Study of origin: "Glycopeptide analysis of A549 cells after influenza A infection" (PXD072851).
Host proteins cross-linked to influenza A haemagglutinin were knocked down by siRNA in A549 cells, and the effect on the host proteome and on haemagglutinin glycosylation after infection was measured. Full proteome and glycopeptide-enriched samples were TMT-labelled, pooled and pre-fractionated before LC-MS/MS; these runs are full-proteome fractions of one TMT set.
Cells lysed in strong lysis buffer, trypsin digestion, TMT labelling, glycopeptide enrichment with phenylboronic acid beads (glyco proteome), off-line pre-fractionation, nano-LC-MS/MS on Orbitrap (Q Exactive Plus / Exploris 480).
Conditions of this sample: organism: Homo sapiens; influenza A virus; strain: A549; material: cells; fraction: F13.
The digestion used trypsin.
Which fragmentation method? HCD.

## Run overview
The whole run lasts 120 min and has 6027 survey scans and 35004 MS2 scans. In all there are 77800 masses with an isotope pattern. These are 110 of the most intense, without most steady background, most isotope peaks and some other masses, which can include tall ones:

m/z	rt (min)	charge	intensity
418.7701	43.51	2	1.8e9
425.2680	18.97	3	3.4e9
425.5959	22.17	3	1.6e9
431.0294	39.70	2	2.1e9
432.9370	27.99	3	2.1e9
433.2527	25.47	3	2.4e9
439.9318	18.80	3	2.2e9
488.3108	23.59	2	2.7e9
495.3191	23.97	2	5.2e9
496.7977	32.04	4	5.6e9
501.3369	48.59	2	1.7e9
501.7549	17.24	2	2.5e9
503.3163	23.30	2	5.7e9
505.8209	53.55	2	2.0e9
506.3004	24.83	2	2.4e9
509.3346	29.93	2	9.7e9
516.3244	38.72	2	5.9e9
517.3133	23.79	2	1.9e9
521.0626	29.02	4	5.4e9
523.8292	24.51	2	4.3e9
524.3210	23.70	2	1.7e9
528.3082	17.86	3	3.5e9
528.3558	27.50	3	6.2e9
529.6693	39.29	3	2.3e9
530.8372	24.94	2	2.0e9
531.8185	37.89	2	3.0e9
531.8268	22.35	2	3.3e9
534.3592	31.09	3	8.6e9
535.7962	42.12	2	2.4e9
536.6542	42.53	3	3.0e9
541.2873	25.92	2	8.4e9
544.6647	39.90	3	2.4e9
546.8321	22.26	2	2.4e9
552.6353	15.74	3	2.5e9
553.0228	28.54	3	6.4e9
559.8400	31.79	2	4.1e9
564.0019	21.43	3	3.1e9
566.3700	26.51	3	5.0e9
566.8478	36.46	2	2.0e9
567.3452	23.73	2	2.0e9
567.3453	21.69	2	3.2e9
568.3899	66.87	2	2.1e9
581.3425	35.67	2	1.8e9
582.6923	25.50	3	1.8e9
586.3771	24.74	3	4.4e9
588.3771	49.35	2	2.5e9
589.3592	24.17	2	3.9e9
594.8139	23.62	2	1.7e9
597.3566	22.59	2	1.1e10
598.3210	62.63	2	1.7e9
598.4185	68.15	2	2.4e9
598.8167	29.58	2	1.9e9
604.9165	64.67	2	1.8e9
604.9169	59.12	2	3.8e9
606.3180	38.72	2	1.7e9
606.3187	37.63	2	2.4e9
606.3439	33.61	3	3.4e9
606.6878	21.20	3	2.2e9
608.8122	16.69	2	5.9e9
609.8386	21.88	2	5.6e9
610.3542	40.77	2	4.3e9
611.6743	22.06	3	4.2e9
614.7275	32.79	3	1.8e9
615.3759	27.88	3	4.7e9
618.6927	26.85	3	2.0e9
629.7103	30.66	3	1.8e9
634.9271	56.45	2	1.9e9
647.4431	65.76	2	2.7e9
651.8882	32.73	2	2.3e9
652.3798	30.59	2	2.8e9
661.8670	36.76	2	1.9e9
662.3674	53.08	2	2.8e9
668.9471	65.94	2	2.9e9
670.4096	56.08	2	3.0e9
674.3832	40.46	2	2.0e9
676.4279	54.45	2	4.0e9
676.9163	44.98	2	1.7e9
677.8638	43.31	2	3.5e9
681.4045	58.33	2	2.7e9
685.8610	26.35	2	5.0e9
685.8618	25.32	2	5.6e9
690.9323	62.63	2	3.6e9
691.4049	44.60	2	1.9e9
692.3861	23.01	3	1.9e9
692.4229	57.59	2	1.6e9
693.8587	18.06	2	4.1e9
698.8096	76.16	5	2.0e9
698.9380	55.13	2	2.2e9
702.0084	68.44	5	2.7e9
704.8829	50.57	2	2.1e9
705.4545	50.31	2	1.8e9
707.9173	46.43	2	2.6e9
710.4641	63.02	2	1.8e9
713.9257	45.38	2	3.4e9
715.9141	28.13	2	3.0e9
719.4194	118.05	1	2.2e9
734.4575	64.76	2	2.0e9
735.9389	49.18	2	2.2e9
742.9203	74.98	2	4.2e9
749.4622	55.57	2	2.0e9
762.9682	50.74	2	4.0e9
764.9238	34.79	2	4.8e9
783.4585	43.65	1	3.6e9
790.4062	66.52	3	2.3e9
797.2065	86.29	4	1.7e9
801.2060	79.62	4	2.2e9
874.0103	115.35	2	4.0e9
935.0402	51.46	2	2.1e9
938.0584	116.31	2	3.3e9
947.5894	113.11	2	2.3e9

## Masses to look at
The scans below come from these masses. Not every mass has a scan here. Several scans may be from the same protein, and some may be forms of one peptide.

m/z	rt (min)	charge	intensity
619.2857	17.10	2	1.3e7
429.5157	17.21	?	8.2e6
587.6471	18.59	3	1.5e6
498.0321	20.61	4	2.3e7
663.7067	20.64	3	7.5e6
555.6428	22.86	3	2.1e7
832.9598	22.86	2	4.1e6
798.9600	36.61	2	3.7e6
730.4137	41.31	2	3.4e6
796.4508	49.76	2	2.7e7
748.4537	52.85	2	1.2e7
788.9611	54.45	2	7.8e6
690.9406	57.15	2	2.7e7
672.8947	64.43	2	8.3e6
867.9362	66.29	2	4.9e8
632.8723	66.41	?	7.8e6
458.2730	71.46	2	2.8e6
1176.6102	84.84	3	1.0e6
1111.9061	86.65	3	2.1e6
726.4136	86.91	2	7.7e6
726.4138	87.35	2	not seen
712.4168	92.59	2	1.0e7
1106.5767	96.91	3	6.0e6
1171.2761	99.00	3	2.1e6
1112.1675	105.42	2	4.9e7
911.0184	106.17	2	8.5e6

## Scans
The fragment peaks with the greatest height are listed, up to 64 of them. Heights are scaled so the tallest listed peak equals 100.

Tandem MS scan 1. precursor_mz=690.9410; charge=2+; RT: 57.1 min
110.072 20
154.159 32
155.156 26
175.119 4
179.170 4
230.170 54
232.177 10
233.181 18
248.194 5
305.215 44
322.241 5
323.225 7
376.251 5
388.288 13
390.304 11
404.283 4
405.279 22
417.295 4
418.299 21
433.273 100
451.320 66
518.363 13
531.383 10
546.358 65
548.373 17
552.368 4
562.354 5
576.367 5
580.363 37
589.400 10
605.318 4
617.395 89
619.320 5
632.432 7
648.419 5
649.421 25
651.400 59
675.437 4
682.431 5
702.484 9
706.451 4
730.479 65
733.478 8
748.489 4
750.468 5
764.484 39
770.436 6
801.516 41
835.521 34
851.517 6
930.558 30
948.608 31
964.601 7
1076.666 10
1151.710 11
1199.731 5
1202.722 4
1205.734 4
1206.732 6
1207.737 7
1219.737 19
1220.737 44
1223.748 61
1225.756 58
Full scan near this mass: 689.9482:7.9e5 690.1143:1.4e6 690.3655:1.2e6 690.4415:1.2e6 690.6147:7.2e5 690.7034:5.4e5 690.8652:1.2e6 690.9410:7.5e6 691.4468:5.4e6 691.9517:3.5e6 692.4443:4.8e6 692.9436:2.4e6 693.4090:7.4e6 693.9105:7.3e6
Peak assignments:
451.320,y1+
580.363,y2+
651.400,y3+
764.484,y4+
835.521,y5+
948.608,y6+
433.273,b1+
546.358,b2+
617.395,b3+
730.479,b4+
801.516,b5+
930.558,b6+
562.354,y2-H2O+
405.279,a1+
518.363,a2+
589.400,a3+
702.484,a4+
682.431,p-NH3++
305.215,whole tag
Best candidate: [TMTpro]-QLALAEK[TMTpro] - 98%
Source protein: Ribosomal RNA processing protein 36 homolog (RRP36, Q96EU6)

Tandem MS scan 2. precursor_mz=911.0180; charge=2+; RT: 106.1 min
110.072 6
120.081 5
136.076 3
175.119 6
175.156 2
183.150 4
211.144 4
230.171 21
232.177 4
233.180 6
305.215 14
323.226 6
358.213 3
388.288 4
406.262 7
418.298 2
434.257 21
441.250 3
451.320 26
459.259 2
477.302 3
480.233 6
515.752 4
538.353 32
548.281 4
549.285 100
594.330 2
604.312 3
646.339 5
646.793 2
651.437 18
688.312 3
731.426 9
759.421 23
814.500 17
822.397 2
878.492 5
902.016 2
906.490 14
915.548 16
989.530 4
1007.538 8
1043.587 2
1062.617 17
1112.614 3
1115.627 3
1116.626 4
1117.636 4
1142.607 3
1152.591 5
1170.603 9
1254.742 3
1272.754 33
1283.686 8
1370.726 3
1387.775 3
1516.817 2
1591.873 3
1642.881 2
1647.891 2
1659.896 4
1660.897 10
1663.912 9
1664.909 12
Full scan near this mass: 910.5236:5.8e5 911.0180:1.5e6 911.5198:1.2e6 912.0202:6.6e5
Peak assignments:
451.320,y1+
538.353,y2+
651.437,y3+
814.500,y4+
915.548,y5+
1062.617,y6+
1272.754,y8+
1387.775,y9+
434.257,b1+
549.285,b2+
646.339,b3+
759.421,b4+
906.490,b5+
1007.538,b6+
1170.603,b7+
1283.686,b8+
1370.726,b9+
1254.742,y8-H2O+
989.530,b6-H2O+
1152.591,b7-H2O+
406.262,a1+
731.426,a4+
878.492,a5+
1142.607,a7+
902.016,p-H2O++
183.150,int(PI-CO)
211.144,int(PI)
358.213,int(PIF)
459.259,int(PIFT)
120.081,imm F
136.076,imm Y
305.215,whole tag
Best candidate: [TMTpro]-EDPIFTYLSK[TMTpro] - 99%
Source protein: Tetratricopeptide repeat protein 17 (TTC17, Q96AE7)

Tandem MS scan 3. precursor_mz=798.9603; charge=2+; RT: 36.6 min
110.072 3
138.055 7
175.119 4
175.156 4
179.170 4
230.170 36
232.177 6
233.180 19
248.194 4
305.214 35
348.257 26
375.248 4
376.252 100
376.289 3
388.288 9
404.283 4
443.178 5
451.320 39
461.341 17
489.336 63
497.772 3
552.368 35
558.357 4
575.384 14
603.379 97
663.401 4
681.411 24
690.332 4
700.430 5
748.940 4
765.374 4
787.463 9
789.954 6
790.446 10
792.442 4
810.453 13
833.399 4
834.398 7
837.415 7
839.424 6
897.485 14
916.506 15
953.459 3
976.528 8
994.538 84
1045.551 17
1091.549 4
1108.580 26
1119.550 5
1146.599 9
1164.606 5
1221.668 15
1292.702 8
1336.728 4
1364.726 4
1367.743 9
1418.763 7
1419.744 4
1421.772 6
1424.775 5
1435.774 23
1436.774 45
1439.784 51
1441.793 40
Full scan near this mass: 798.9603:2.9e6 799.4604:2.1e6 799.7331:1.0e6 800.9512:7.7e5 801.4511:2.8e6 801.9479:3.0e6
Peak assignments:
451.320,y1+
552.368,y2+
681.411,y3+
810.453,y4+
897.485,y5+
994.538,y6+
497.772,y6++
1108.580,y7+
1221.668,y8+
376.252,b1+
489.336,b2+
603.379,b3+
700.430,b4+
787.463,b5+
916.506,b6+
1045.551,b7+
1146.599,b8+
663.401,y3-H2O+
792.442,y4-H2O+
976.528,y6-H2O+
1091.549,y7-NH3+
348.257,a1+
461.341,a2+
575.384,a3+
789.954,p-H2O++
790.446,p-NH3++
443.178,int(PSEE)
305.214,whole tag
Best candidate: [TMTpro]-AINPSEETK[TMTpro] - 99%
Source protein: Clustered mitochondria protein homolog (CLUH, O75153)

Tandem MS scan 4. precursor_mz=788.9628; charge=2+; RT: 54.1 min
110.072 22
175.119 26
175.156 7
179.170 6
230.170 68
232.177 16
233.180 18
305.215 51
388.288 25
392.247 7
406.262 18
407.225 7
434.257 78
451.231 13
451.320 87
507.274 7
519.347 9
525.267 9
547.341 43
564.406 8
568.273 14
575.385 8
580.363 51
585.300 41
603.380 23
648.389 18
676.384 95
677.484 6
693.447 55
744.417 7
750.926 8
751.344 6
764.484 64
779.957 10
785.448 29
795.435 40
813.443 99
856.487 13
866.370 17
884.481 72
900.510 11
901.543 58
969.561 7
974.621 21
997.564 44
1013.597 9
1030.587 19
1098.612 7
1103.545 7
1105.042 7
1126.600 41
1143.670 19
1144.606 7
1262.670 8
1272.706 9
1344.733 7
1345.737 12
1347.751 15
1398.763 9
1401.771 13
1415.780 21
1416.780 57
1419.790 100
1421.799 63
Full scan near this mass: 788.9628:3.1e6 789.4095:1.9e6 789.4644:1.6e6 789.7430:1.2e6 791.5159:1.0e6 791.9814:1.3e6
Peak assignments:
451.320,y1+
580.363,y2+
693.447,y3+
764.484,y4+
901.543,y5+
1030.587,y6+
1143.670,y7+
434.257,b1+
547.341,b2+
676.384,b3+
813.443,b4+
407.225,b4++
884.481,b5+
997.564,b6+
1126.600,b7+
795.435,b4-H2O+
406.262,a1+
519.347,a2+
648.389,a3+
785.448,a4+
856.487,a5+
1098.612,a7+
779.957,p-H2O++
451.231,int(LEHA)
110.072,imm H
305.215,whole tag
Best candidate: [TMTpro]-ELEHALEK[TMTpro] - 99%
Source protein: Porphobilinogen deaminase (HMBS, P08397)

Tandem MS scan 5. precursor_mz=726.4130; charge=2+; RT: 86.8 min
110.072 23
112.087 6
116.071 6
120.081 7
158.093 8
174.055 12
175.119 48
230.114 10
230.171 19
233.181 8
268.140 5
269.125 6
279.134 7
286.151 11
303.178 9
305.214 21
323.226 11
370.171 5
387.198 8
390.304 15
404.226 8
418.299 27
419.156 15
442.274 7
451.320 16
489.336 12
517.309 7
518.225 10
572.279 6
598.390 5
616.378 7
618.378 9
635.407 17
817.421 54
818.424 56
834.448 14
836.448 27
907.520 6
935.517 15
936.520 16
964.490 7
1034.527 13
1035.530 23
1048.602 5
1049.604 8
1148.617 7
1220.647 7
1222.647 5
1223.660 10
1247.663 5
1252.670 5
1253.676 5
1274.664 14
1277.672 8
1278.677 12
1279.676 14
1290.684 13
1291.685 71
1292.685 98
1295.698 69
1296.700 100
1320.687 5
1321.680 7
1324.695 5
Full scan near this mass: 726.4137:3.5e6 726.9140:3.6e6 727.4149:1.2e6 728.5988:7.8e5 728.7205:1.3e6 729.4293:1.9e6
Peak assignments:
175.119,y1+
303.178,y2+
404.226,y3+
517.309,y4+
616.378,y5+
834.448,y6+
1034.527,y8+
418.299,b1+
489.336,b2+
618.378,b3+
836.448,b4+
935.517,b5+
1048.602,b6+
158.093,y1-NH3+
286.151,y2-NH3+
387.198,y3-NH3+
817.421,y6-NH3+
390.304,a1+
907.520,a5+
419.156,int(AEW[Dioxidation])
518.225,int(AEW[Dioxidation]V)
112.087,imm R-NH3
305.214,whole tag
818.424,y6-NH3+ isotope
936.520,b5+ isotope
Best candidate: [TMTpro]-LAEW[Dioxidation]VLTQR - 90%
Source protein: Pogo transposable element with ZNF domain (POGZ, Q7Z3K3)

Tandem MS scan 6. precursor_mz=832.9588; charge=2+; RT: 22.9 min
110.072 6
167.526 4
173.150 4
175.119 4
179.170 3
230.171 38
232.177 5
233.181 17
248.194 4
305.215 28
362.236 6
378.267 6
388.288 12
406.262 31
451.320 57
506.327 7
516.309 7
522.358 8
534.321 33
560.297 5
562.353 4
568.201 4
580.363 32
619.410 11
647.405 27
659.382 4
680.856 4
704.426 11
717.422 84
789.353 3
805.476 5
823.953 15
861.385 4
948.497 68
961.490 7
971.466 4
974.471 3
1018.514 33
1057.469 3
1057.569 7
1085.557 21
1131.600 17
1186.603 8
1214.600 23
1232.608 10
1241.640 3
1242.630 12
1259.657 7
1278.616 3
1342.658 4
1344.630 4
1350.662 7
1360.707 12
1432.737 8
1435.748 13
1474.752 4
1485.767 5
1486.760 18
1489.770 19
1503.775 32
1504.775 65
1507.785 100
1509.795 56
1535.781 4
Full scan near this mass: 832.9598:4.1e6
Peak assignments:
451.320,y1+
580.363,y2+
717.422,y3+
961.490,y5+
1018.514,y6+
1131.600,y7+
1259.657,y8+
406.262,b1+
534.321,b2+
647.405,b3+
704.426,b4+
948.497,b6+
1085.557,b7+
1214.600,b8+
562.353,y2-H2O+
1241.640,y8-H2O+
1242.630,y8-NH3+
516.309,b2-H2O+
378.267,a1+
506.327,a2+
619.410,a3+
1186.603,a8+
823.953,p-H2O++
110.072,imm H
305.215,whole tag
Best candidate: [TMTpro]-TQLGEDHEK[TMTpro] - 99%
Source protein: Clustered mitochondria protein homolog (CLUH, O75153)

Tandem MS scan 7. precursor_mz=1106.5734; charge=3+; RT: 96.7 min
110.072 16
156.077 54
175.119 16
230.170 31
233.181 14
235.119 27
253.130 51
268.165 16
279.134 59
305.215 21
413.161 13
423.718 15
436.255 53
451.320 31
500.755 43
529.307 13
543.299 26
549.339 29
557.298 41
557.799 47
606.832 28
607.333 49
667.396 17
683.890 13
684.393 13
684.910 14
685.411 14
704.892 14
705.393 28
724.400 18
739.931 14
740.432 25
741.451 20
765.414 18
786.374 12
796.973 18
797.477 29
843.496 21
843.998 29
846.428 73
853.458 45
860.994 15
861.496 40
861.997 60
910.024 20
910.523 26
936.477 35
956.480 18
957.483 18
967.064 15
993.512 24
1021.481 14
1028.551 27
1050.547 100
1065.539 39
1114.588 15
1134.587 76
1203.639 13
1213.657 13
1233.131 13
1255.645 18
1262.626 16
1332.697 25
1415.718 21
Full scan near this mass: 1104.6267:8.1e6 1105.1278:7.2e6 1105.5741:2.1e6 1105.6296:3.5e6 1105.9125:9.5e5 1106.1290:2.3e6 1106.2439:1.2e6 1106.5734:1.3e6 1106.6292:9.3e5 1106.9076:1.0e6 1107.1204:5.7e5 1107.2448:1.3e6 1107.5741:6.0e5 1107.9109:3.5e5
Peak assignments:
451.320,y1+
667.396,y3+
853.458,y5+
1065.539,y7+
1332.697,y10+
1028.551,y16++
1134.587,y18++
436.255,b1+
549.339,b2+
765.414,b4+
1050.547,b7+
1262.626,b9+
993.512,b15++
1233.131,b20++
268.165,int(APV)
724.400,int(PDLLER)
305.215,whole tag
Best candidate: [TMTpro]-MISEGLDPDLLERPDAPVPDGESEK[TMTpro] - 90%
Source protein: WASH complex subunit 3 (WASHC3, Q9Y3C0)

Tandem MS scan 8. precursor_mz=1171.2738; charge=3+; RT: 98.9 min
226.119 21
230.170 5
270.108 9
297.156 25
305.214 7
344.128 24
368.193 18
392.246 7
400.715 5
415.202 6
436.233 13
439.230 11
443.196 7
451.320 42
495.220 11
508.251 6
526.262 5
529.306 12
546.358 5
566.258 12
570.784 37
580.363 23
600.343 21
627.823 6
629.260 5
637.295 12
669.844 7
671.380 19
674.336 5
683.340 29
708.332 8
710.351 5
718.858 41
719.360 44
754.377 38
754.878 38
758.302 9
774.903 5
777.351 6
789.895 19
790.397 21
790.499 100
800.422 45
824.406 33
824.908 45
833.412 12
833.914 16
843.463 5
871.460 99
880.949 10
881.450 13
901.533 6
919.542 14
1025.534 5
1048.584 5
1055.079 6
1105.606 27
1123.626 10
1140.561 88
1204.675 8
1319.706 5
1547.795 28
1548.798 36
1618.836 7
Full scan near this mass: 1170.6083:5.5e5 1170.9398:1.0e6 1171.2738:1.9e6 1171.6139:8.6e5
Peak assignments:
451.320,y1+
580.363,y2+
790.499,y4+
919.542,y5+
1048.584,y6+
1105.606,y7+
1204.675,y8+
1319.706,y9+
1547.795,y11+
1618.836,y12+
392.246,b1+
529.306,b2+
600.343,b3+
671.380,b4+
800.422,b5+
400.715,b5++
871.460,b6+
436.233,b6++
1025.534,b8+
1140.561,b9+
570.784,b9++
683.340,b11++
718.858,b12++
754.377,b13++
789.895,b14++
833.412,b15++
901.533,y5-H2O+
674.336,b11-H2O++
710.351,b12-NH3++
824.406,b15-H2O++
880.949,b16-H2O++
843.463,a6+
226.119,int(PQ)
270.108,int(PGD)
297.156,int(PQA)
344.128,int(PMD)
368.193,int(PQAA)
439.230,int(PQAAA)
443.196,int(PMDV)
495.220,int(PGDPQ)
526.262,int(PQAAAS)
566.258,int(PGDPQA)
629.260,int(PMDVGE)
305.214,whole tag
719.360,b12++ isotope
754.878,b13++ isotope
790.397,b14++ isotope
824.908,b15-H2O++ isotope
833.914,b15++ isotope
881.450,b16-H2O++ isotope
1548.798,y11+ isotope
Best candidate: [TMTpro]-SHAAEAPGDPQAAASLLAPMDVGEEPLEK[TMTpro] with an M+2 precursor - 99%
Source protein: Ectonucleotide pyrophosphatase/phosphodiesterase family member 1 (ENPP1, P22413)

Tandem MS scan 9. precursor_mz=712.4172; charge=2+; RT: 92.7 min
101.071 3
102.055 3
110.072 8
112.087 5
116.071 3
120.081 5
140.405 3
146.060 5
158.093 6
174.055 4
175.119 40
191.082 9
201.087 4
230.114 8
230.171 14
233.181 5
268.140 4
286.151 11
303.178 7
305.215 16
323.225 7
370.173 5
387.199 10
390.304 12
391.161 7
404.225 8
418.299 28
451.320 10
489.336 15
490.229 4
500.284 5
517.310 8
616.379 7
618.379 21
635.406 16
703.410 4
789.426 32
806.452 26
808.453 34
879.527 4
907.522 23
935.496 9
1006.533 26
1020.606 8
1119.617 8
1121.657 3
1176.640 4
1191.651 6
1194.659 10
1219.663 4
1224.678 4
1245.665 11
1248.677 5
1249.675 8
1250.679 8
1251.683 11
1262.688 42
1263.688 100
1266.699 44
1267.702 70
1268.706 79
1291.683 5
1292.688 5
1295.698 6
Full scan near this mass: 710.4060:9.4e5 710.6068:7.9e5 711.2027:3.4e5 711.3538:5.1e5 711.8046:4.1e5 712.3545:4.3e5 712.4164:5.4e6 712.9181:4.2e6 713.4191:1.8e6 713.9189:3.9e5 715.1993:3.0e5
Compared with scan 5, the neutral mass is about 27.99 Da lighter. The peaks in common include scan 5's b1+, b2+, b3+, y1+, y2+, y3+, y4+ and y5+. Shifted by that mass: scan 5's b4+ to 808.453, b5+ to 907.522, b6+ to 1020.606, y6+ to 806.452, y8+ to 1006.533.
Peak assignments:
175.119,y1+
303.178,y2+
404.225,y3+
517.310,y4+
616.379,y5+
806.452,y6+
935.496,y7+
1006.533,y8+
418.299,b1+
489.336,b2+
618.379,b3+
808.453,b4+
907.522,b5+
1020.606,b6+
1121.657,b7+
158.093,y1-NH3+
286.151,y2-NH3+
387.199,y3-NH3+
500.284,y4-NH3+
789.426,y6-NH3+
390.304,a1+
879.527,a5+
703.410,p-H2O++
391.161,int(AEW[Trp->Kynurenin])
490.229,int(AEW[Trp->Kynurenin]V)
101.071,imm Q
102.055,imm E
112.087,imm R-NH3
305.215,whole tag
Best candidate: [TMTpro]-LAEW[Trp->Kynurenin]VLTQR - 90%
Source protein: Pogo transposable element with ZNF domain (POGZ, Q7Z3K3)

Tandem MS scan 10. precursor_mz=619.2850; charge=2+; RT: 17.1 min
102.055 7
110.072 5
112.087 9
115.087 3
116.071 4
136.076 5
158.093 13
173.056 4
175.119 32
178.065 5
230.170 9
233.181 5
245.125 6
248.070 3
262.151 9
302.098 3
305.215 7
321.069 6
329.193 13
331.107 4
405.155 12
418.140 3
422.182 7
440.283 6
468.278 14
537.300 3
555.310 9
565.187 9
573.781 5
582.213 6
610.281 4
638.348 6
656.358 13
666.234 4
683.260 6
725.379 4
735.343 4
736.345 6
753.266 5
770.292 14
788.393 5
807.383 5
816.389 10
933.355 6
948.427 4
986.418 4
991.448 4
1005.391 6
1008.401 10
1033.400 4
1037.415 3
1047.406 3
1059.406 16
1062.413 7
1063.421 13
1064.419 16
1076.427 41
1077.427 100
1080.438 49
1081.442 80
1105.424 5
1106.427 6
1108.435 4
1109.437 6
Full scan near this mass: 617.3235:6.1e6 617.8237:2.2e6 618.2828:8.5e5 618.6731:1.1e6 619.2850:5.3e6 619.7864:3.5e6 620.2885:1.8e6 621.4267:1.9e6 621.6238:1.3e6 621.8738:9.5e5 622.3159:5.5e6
Peak assignments:
175.119,y1+
262.151,y2+
422.182,y3+
582.213,y4+
683.260,y5+
770.292,y6+
468.278,b1+
555.310,b2+
656.358,b3+
816.389,b4+
158.093,y1-NH3+
245.125,y2-NH3+
405.155,y3-NH3+
565.187,y4-NH3+
666.234,y5-NH3+
753.266,y6-NH3+
537.300,b2-H2O+
638.348,b3-H2O+
440.283,a1+
788.393,a4+
610.281,p-H2O++
112.087,imm R-NH3
136.076,imm Y
305.215,whole tag
Best candidate: [TMTpro]-YSTC[Carbamidomethyl]C[Carbamidomethyl]SR - 99%
Source protein: Pogo transposable element with ZNF domain (POGZ, Q7Z3K3)

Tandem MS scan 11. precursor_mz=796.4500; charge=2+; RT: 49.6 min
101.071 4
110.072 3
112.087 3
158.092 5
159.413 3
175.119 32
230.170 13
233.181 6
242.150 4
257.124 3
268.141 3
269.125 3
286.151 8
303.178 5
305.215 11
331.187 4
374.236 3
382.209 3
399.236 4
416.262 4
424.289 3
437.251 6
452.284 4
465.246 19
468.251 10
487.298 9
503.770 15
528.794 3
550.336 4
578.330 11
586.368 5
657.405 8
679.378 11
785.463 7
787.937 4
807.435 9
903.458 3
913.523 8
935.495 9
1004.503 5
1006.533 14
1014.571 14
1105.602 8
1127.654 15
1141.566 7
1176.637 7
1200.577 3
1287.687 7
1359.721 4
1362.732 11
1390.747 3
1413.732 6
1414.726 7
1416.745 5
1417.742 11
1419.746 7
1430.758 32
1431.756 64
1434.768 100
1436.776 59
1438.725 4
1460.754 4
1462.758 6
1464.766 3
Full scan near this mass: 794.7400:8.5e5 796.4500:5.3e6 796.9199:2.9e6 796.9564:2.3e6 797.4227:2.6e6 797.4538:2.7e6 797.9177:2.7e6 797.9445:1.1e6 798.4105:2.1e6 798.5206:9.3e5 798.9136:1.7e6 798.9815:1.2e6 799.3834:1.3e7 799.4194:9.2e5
Peak assignments:
175.119,y1+
303.178,y2+
416.262,y3+
487.298,y4+
586.368,y5+
657.405,y6+
785.463,y7+
913.523,y8+
1014.571,y9+
1127.654,y10+
465.246,b1+
578.330,b2+
679.378,b3+
807.435,b4+
935.495,b5+
1006.533,b6+
1105.602,b7+
1176.637,b8+
158.092,y1-NH3+
286.151,y2-NH3+
399.236,y3-NH3+
437.251,a1+
550.336,a2+
787.937,p-NH3++
242.150,int(AVA)
101.071,imm Q
112.087,imm R-NH3
305.215,whole tag
Best candidate: [TMTpro]-C[Carbamidomethyl]LTQQAVALQR - 99%
Source protein: Clustered mitochondria protein homolog (CLUH, O75153)

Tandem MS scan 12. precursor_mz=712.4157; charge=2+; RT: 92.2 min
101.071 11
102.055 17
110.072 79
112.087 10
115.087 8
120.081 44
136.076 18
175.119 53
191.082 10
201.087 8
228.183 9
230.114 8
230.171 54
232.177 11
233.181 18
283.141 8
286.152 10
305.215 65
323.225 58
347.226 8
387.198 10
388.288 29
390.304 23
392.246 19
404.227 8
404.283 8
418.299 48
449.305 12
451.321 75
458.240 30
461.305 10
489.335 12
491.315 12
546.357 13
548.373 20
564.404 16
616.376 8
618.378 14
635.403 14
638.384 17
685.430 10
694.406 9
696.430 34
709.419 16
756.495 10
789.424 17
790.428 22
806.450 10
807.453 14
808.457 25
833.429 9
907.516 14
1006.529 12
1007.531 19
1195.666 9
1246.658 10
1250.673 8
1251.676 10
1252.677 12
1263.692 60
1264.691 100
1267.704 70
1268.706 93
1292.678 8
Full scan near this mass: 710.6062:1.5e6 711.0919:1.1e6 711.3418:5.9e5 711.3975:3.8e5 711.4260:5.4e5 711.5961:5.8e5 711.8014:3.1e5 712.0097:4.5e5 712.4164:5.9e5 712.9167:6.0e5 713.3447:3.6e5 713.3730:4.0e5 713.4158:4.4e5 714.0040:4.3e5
The same precursor as scan 9. The peaks in common include scan 9's b3+, b4+, b5+, y1+, y3+, y5+, y6+ and y8+.
Peak assignments:
175.119,y1+
404.227,y3+
616.376,y5+
806.450,y6+
1006.529,y8+
418.299,b1+
489.335,b2+
618.378,b3+
808.457,b4+
907.516,b5+
286.152,y2-NH3+
387.198,y3-NH3+
789.424,y6-NH3+
390.304,a1+
101.071,imm Q
102.055,imm E
112.087,imm R-NH3
305.215,whole tag
Best candidate: [TMTpro]-LAEW[Trp->Kynurenin]VLTQR - 90%
Source protein: Pogo transposable element with ZNF domain (POGZ, Q7Z3K3)

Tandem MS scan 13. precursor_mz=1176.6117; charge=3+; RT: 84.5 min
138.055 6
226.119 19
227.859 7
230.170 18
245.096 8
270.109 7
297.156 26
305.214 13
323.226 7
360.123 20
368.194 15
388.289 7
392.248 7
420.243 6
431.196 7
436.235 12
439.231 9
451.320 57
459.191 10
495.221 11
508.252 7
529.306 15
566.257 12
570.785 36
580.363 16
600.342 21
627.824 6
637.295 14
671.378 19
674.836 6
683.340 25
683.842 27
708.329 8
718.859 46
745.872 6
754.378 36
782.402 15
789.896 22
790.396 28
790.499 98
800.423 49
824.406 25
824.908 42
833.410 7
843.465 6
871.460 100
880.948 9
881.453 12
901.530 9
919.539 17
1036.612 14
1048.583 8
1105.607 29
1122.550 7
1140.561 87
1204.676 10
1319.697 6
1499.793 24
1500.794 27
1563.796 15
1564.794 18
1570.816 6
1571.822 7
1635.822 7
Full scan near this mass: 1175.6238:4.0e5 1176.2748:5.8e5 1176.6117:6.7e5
Peak assignments:
451.320,y1+
580.363,y2+
790.499,y4+
919.539,y5+
1048.583,y6+
1105.607,y7+
1204.676,y8+
1319.697,y9+
1563.796,y11+
782.402,y11++
392.248,b1+
529.306,b2+
600.342,b3+
671.378,b4+
800.423,b5+
871.460,b6+
436.235,b6++
1140.561,b9+
570.785,b9++
683.340,b11++
718.859,b12++
754.378,b13++
789.896,b14++
833.410,b15++
901.530,y5-H2O+
1499.793,y11-CH4SO+
1122.550,b9-H2O+
824.406,b15-H2O++
880.948,b16-H2O++
843.465,a6+
226.119,int(PQ)
245.096,int(PM[Oxidation])
270.109,int(PGD)
297.156,int(PQA)
360.123,int(PM[Oxidation]D)
368.194,int(PQAA)
439.231,int(PQAAA)
459.191,int(PM[Oxidation]DV)
495.221,int(PGDPQ)
566.257,int(PGDPQA)
305.214,whole tag
683.842,b11++ isotope
790.396,b14++ isotope
824.908,b15-H2O++ isotope
881.453,b16-H2O++ isotope
1500.794,y11-CH4SO+ isotope
1564.794,y11+ isotope
Best candidate: [TMTpro]-SHAAEAPGDPQAAASLLAPM[Oxidation]DVGEEPLEK[TMTpro] with an M+2 precursor - 99%
Source protein: Ectonucleotide pyrophosphatase/phosphodiesterase family member 1 (ENPP1, P22413)

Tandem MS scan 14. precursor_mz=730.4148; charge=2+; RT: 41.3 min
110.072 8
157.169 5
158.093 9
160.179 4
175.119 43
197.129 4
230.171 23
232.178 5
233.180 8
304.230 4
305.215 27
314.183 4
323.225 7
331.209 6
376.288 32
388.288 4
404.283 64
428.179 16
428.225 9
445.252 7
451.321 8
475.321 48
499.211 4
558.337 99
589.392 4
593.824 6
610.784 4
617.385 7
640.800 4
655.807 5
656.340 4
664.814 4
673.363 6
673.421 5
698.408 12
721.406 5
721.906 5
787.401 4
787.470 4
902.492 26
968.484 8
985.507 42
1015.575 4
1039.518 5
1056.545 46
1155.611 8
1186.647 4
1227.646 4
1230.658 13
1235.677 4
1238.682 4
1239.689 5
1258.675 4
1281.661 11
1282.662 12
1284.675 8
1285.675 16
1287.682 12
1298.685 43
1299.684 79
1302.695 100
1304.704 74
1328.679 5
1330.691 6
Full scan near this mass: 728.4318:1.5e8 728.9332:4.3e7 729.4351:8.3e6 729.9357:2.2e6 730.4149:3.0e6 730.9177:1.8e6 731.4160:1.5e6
Peak assignments:
175.119,y1+
331.209,y3+
445.252,y4+
558.337,y5+
673.363,y6+
787.401,y7+
985.507,y9+
1056.545,y10+
404.283,b1+
475.321,b2+
673.421,b4+
787.470,b5+
902.492,b6+
1015.575,b7+
1186.647,b9+
158.093,y1-NH3+
314.183,y3-NH3+
428.225,y4-NH3+
656.340,y6-NH3+
968.484,y9-NH3+
1039.518,y10-NH3+
376.288,a1+
721.406,p-H2O++
721.906,p-NH3++
428.179,int(PTND)
305.215,whole tag
Best candidate: [TMTpro]-VAPTNDLNGVR - 99%
Source protein: Clustered mitochondria protein homolog (CLUH, O75153)

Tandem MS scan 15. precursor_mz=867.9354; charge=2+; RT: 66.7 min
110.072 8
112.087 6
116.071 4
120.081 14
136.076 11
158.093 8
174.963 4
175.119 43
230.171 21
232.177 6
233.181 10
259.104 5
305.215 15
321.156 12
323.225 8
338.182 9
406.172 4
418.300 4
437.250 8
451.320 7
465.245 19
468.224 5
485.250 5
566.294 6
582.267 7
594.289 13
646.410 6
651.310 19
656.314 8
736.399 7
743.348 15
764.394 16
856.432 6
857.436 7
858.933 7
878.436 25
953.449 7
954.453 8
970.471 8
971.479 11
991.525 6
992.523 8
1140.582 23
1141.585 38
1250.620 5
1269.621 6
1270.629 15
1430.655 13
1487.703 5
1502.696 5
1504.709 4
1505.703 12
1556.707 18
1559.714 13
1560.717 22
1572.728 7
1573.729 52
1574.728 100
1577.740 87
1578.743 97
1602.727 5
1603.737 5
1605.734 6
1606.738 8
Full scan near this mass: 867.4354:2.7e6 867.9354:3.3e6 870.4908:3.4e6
Peak assignments: nothing assigned
Best candidate: no peptide assigned
Part of the spectrum fits: [TMTpro]-C[Carbamidomethyl]EGINISGNFYR (2+, m/z 867.43): y1+ 175.119, y2+ 338.182, y3+ 485.250, b2+ 594.289, b3+ 651.310, y5+ 656.314, y6+ 743.348, b4+ 764.394, y7+ 856.432, b5+ 878.436, y8+ 970.471, b6+ 991.525, y10+ 1140.582, y11+ 1269.621

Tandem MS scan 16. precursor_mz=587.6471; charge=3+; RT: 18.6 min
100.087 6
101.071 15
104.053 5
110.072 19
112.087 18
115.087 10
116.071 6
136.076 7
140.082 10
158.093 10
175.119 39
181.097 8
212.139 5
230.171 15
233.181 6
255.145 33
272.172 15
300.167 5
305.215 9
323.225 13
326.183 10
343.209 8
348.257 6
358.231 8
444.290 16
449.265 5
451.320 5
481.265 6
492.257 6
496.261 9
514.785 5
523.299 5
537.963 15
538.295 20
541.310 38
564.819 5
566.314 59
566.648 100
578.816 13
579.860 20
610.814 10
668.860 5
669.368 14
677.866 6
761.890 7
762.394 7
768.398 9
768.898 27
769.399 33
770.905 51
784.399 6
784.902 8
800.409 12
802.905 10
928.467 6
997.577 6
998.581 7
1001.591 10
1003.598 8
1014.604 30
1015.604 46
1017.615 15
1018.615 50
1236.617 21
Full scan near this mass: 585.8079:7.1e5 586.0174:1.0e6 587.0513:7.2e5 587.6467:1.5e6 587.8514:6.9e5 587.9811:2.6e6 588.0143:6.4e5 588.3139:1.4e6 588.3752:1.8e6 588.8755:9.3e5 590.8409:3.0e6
Peak assignments:
175.119,y1+
272.172,y2+
343.209,y3+
541.310,y5+
669.368,y6+
800.409,y7+
928.467,y8+
481.265,b5++
610.814,b7++
158.093,y1-NH3+
255.145,y2-NH3+
326.183,y3-NH3+
523.299,y5-H2O+
1236.617,y11-CH4SO+
784.902,b11-H2O++
566.314,p-CH4SO+++
101.071,imm Q
104.053,imm M
112.087,imm R-NH3
305.215,whole tag
566.648,p-CH4SO+++ isotope
Best candidate: [TMTpro]-RPM[Oxidation]QQMQPTAPR - 99%
Source protein: RNA-binding protein 33 (RBM33, Q96EV2)

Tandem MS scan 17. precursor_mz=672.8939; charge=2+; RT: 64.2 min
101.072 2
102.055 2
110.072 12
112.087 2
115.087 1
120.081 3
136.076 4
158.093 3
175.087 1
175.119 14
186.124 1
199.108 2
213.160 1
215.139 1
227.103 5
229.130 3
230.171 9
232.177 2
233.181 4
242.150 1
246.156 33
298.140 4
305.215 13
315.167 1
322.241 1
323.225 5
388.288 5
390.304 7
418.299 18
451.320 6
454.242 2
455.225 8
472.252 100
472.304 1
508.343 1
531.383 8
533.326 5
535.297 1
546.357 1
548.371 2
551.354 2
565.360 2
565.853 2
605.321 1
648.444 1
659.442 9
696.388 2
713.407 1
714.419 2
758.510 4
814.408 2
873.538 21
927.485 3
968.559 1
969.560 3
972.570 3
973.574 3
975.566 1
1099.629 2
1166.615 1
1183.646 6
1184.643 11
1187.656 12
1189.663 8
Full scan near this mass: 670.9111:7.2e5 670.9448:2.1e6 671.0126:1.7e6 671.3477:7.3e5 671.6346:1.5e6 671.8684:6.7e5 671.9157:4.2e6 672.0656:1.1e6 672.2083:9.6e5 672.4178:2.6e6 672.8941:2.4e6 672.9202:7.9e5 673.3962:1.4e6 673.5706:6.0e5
Peak assignments:
175.119,y1+
246.156,y2+
472.252,y4+
814.408,y7+
927.485,y8+
418.299,b1+
531.383,b2+
659.442,b3+
758.510,b4+
873.538,b5+
1099.629,b7+
158.093,y1-NH3+
229.130,y2-NH3+
454.242,y4-H2O+
455.225,y4-NH3+
390.304,a1+
199.108,int(PE-CO)
227.103,int(PE)
242.150,int(LQ)
298.140,int(PEA)
101.072,imm Q
102.055,imm E
112.087,imm R-NH3
305.215,whole tag
Best candidate: [TMTpro]-LLQVDPEAR - 99%
Source protein: Phosphorylase b kinase gamma catalytic chain, liver/testis isoform (PHKG2, P15735)

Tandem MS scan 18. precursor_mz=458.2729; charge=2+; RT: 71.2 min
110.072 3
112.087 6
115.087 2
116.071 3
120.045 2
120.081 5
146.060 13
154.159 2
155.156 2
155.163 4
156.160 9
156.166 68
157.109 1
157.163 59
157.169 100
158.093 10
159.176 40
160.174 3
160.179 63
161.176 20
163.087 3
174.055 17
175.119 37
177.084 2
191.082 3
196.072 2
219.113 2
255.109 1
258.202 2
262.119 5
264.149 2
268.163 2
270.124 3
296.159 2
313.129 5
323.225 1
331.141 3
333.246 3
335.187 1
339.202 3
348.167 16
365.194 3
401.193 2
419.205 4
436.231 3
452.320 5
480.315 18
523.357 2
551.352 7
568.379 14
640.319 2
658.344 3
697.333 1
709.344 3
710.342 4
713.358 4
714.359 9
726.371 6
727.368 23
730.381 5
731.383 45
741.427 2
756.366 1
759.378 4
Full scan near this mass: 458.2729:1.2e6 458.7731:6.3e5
Peak assignments: nothing assigned
Best candidate: no confident match

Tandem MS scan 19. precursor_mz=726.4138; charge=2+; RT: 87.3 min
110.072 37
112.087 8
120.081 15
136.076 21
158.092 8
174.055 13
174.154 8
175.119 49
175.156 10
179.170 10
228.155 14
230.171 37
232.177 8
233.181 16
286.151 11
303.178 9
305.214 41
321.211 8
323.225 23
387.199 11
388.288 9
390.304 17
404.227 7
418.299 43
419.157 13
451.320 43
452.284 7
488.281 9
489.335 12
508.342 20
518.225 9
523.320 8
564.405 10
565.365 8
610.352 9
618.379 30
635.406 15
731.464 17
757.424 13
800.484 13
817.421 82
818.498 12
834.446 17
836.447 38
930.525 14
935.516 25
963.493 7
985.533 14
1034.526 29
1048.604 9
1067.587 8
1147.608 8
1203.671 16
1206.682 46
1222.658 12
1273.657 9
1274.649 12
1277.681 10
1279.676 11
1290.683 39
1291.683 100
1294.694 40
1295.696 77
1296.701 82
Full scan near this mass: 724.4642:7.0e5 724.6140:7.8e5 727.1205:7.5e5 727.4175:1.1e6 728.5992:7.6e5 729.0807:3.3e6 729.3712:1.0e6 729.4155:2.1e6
Same precursor as scan 5. The peaks in common include scan 5's b4+, b5+, b6+, y1+, y2+, y3+, y6+ and y8+.
Peak assignments:
175.119,y1+
303.178,y2+
404.227,y3+
834.446,y6+
963.493,y7+
1034.526,y8+
418.299,b1+
489.335,b2+
618.379,b3+
836.447,b4+
935.516,b5+
1048.604,b6+
158.092,y1-NH3+
286.151,y2-NH3+
387.199,y3-NH3+
817.421,y6-NH3+
390.304,a1+
419.157,int(AEW[Dioxidation])
518.225,int(AEW[Dioxidation]V)
112.087,imm R-NH3
305.214,whole tag
Best candidate: [TMTpro]-LAEW[Dioxidation]VLTQR - 90%
Source protein: Pogo transposable element with ZNF domain (POGZ, Q7Z3K3)

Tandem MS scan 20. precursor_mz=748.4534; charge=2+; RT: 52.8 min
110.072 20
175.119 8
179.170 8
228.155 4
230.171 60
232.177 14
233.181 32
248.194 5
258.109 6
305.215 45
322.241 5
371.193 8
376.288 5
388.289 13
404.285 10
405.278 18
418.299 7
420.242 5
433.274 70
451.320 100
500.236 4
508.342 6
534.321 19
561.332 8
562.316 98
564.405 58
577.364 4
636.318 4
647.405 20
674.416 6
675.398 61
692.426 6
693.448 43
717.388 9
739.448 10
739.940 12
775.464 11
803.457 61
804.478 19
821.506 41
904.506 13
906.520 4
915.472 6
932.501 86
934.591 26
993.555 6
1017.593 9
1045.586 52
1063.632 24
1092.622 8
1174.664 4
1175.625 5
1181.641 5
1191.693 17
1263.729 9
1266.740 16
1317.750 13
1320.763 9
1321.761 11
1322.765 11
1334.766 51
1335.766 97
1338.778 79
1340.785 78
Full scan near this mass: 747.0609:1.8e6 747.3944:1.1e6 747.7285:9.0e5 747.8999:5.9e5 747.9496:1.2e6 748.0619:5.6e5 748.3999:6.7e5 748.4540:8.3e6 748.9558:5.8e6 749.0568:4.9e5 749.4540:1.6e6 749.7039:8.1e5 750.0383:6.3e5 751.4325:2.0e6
Peak assignments:
451.320,y1+
564.405,y2+
693.448,y3+
821.506,y4+
934.591,y5+
1063.632,y6+
433.274,b1+
562.316,b2+
675.398,b3+
803.457,b4+
932.501,b5+
1045.586,b6+
804.478,y4-NH3+
915.472,b5-NH3+
405.278,a1+
534.321,a2+
647.405,a3+
775.464,a4+
904.506,a5+
1017.593,a6+
739.448,p-H2O++
739.940,p-NH3++
258.109,int(QE)
371.193,int(EIQ)
500.236,int(EIQE)
305.215,whole tag
Best candidate: [TMTpro]-QEIQELK[TMTpro] - 99%
Source protein: Vacuolar protein sorting-associated protein 11 homolog (VPS11, Q9H270)

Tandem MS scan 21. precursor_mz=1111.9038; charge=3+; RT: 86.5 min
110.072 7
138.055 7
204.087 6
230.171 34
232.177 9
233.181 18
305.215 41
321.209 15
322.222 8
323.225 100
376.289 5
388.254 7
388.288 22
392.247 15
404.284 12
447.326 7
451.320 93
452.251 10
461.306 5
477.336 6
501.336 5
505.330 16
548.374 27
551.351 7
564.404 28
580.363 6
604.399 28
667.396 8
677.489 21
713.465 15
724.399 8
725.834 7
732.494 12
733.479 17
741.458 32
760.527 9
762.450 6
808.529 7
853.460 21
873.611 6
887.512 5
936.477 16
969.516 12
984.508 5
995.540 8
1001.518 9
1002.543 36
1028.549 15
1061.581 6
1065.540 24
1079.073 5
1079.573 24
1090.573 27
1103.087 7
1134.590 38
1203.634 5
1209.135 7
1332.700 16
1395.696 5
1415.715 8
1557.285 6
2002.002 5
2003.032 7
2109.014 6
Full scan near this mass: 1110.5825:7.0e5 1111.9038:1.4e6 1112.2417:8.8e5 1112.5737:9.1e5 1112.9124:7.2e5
Against scan 7, the neutral mass is about 15.99 Da heavier. The peaks in common include that scan's y1+, y3+, y5+, y7+, y10+, y16++ and y18++. Moved by the same mass, divided by the ion's charge: scan 7's b1+ to 452.251, b15++ to 1001.518.
Peak assignments:
451.320,y1+
580.363,y2+
667.396,y3+
853.460,y5+
1065.540,y7+
1332.700,y10+
1028.549,y16++
1134.590,y18++
452.251,b1+
2002.002,b15+
1001.518,b15++
501.336,b2-CH4SO+
887.512,b6-CH4SO+
1002.543,b7-CH4SO+
1090.573,p-CH4SO+++
724.399,int(PDLLER)
305.215,whole tag
Best candidate: [TMTpro]-M[Oxidation]ISEGLDPDLLERPDAPVPDGESEK[TMTpro] - 90%
Source protein: WASH complex subunit 3 (WASHC3, Q9Y3C0)

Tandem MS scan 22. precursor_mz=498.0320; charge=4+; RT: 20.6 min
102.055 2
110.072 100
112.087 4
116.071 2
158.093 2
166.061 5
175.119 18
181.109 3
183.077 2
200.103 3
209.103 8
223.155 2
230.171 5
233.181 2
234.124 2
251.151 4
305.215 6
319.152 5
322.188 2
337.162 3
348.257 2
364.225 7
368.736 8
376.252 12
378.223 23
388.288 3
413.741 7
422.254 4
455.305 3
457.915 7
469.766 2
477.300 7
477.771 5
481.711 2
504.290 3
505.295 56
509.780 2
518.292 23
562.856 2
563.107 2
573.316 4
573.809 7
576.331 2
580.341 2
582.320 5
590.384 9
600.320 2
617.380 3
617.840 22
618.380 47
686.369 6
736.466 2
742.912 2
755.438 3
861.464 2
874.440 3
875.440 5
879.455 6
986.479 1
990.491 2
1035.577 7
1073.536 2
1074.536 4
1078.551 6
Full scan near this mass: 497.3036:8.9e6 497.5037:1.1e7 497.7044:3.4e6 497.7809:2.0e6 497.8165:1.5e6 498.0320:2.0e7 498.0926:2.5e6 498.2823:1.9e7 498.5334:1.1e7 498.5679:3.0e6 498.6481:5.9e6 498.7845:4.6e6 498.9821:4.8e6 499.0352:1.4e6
Peak assignments:
175.119,y1+
736.466,y3+
368.736,y3++
469.766,y5++
1035.577,y6+
518.292,y6++
582.320,y7++
617.840,y8++
686.369,y9++
457.915,y9+++
742.912,y10++
376.252,b1+
505.295,b2+
618.380,b3+
755.438,b4+
378.223,b4++
413.741,b5++
477.771,b6++
158.093,y1-NH3+
509.780,y6-NH3++
573.316,y7-H2O++
573.809,y7-NH3++
348.257,a1+
477.300,a2+
590.384,a3+
181.109,int(HA-CO)
200.103,int(AQ)
209.103,int(HA)
223.155,int(IH-CO)
251.151,int(IH)
322.188,int(IHA)
337.162,int(HAQ)
861.464,int(PSDK[TMTpro]E)
102.055,imm E
110.072,imm H
112.087,imm R-NH3
305.215,whole tag
Best candidate: [TMTpro]-AEIHAQPSDK[TMTpro]ER - 99%
Source protein: Isoform Alpha-6X1A of Integrin alpha-6 (ITGA6, P23229-2) (or a close relative)

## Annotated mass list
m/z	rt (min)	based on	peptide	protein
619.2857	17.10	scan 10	[TMTpro]-YSTC[Carbamidomethyl]C[Carbamidomethyl]SR	POGZ
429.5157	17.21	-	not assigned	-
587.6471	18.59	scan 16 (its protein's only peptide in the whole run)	[TMTpro]-RPM[Oxidation]QQMQPTAPR	RBM33 (rests on one peptide)
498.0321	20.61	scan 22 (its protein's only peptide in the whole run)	[TMTpro]-AEIHAQPSDK[TMTpro]ER	ITGA6 (or a close relative) (rests on one peptide)
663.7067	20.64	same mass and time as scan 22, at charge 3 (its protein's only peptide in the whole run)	[TMTpro]-AEIHAQPSDK[TMTpro]ER	ITGA6 (or a close relative) (rests on one peptide)
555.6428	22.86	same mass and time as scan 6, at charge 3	[TMTpro]-TQLGEDHEK[TMTpro]	CLUH
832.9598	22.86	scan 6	[TMTpro]-TQLGEDHEK[TMTpro]	CLUH
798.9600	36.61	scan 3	[TMTpro]-AINPSEETK[TMTpro]	CLUH
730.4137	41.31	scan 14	[TMTpro]-VAPTNDLNGVR	CLUH
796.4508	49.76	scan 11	[TMTpro]-C[Carbamidomethyl]LTQQAVALQR	CLUH
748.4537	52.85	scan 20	[TMTpro]-QEIQELK[TMTpro]	VPS11
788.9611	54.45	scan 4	[TMTpro]-ELEHALEK[TMTpro]	HMBS
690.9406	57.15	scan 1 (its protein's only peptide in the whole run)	[TMTpro]-QLALAEK[TMTpro]	RRP36 (rests on one peptide)
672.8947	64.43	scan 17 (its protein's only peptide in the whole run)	[TMTpro]-LLQVDPEAR	PHKG2 (rests on one peptide)
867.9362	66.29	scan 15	not assigned	-
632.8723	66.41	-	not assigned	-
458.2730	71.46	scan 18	not assigned	-
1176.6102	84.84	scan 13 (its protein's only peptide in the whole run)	[TMTpro]-SHAAEAPGDPQAAASLLAPM[Oxidation]DVGEEPLEK[TMTpro] with an M+2 precursor	ENPP1 (rests on one peptide)
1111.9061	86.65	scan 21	[TMTpro]-M[Oxidation]ISEGLDPDLLERPDAPVPDGESEK[TMTpro]	WASHC3
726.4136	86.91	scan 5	[TMTpro]-LAEW[Dioxidation]VLTQR	POGZ
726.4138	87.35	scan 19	[TMTpro]-LAEW[Dioxidation]VLTQR	POGZ
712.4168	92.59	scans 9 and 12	[TMTpro]-LAEW[Trp->Kynurenin]VLTQR	POGZ
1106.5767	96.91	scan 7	[TMTpro]-MISEGLDPDLLERPDAPVPDGESEK[TMTpro]	WASHC3
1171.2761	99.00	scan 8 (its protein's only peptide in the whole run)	[TMTpro]-SHAAEAPGDPQAAASLLAPMDVGEEPLEK[TMTpro] with an M+2 precursor	ENPP1 (rests on one peptide)
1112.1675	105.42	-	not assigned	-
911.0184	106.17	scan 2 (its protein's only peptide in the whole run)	[TMTpro]-EDPIFTYLSK[TMTpro]	TTC17 (rests on one peptide)

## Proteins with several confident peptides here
- Scans 3, 6, 11 and 14: 4 peptides of Clustered mitochondria protein homolog (CLUH, O75153). These scans cover residues 407-415, 447-457, 1178-1186 and 1196-1206 of its 1309 residues.
- Scans 5, 9, 10, 12 and 19: 2 peptides of Pogo transposable element with ZNF domain (POGZ, Q7Z3K3). These scans cover residues 778-784 and 1031-1039 of its 1410 residues.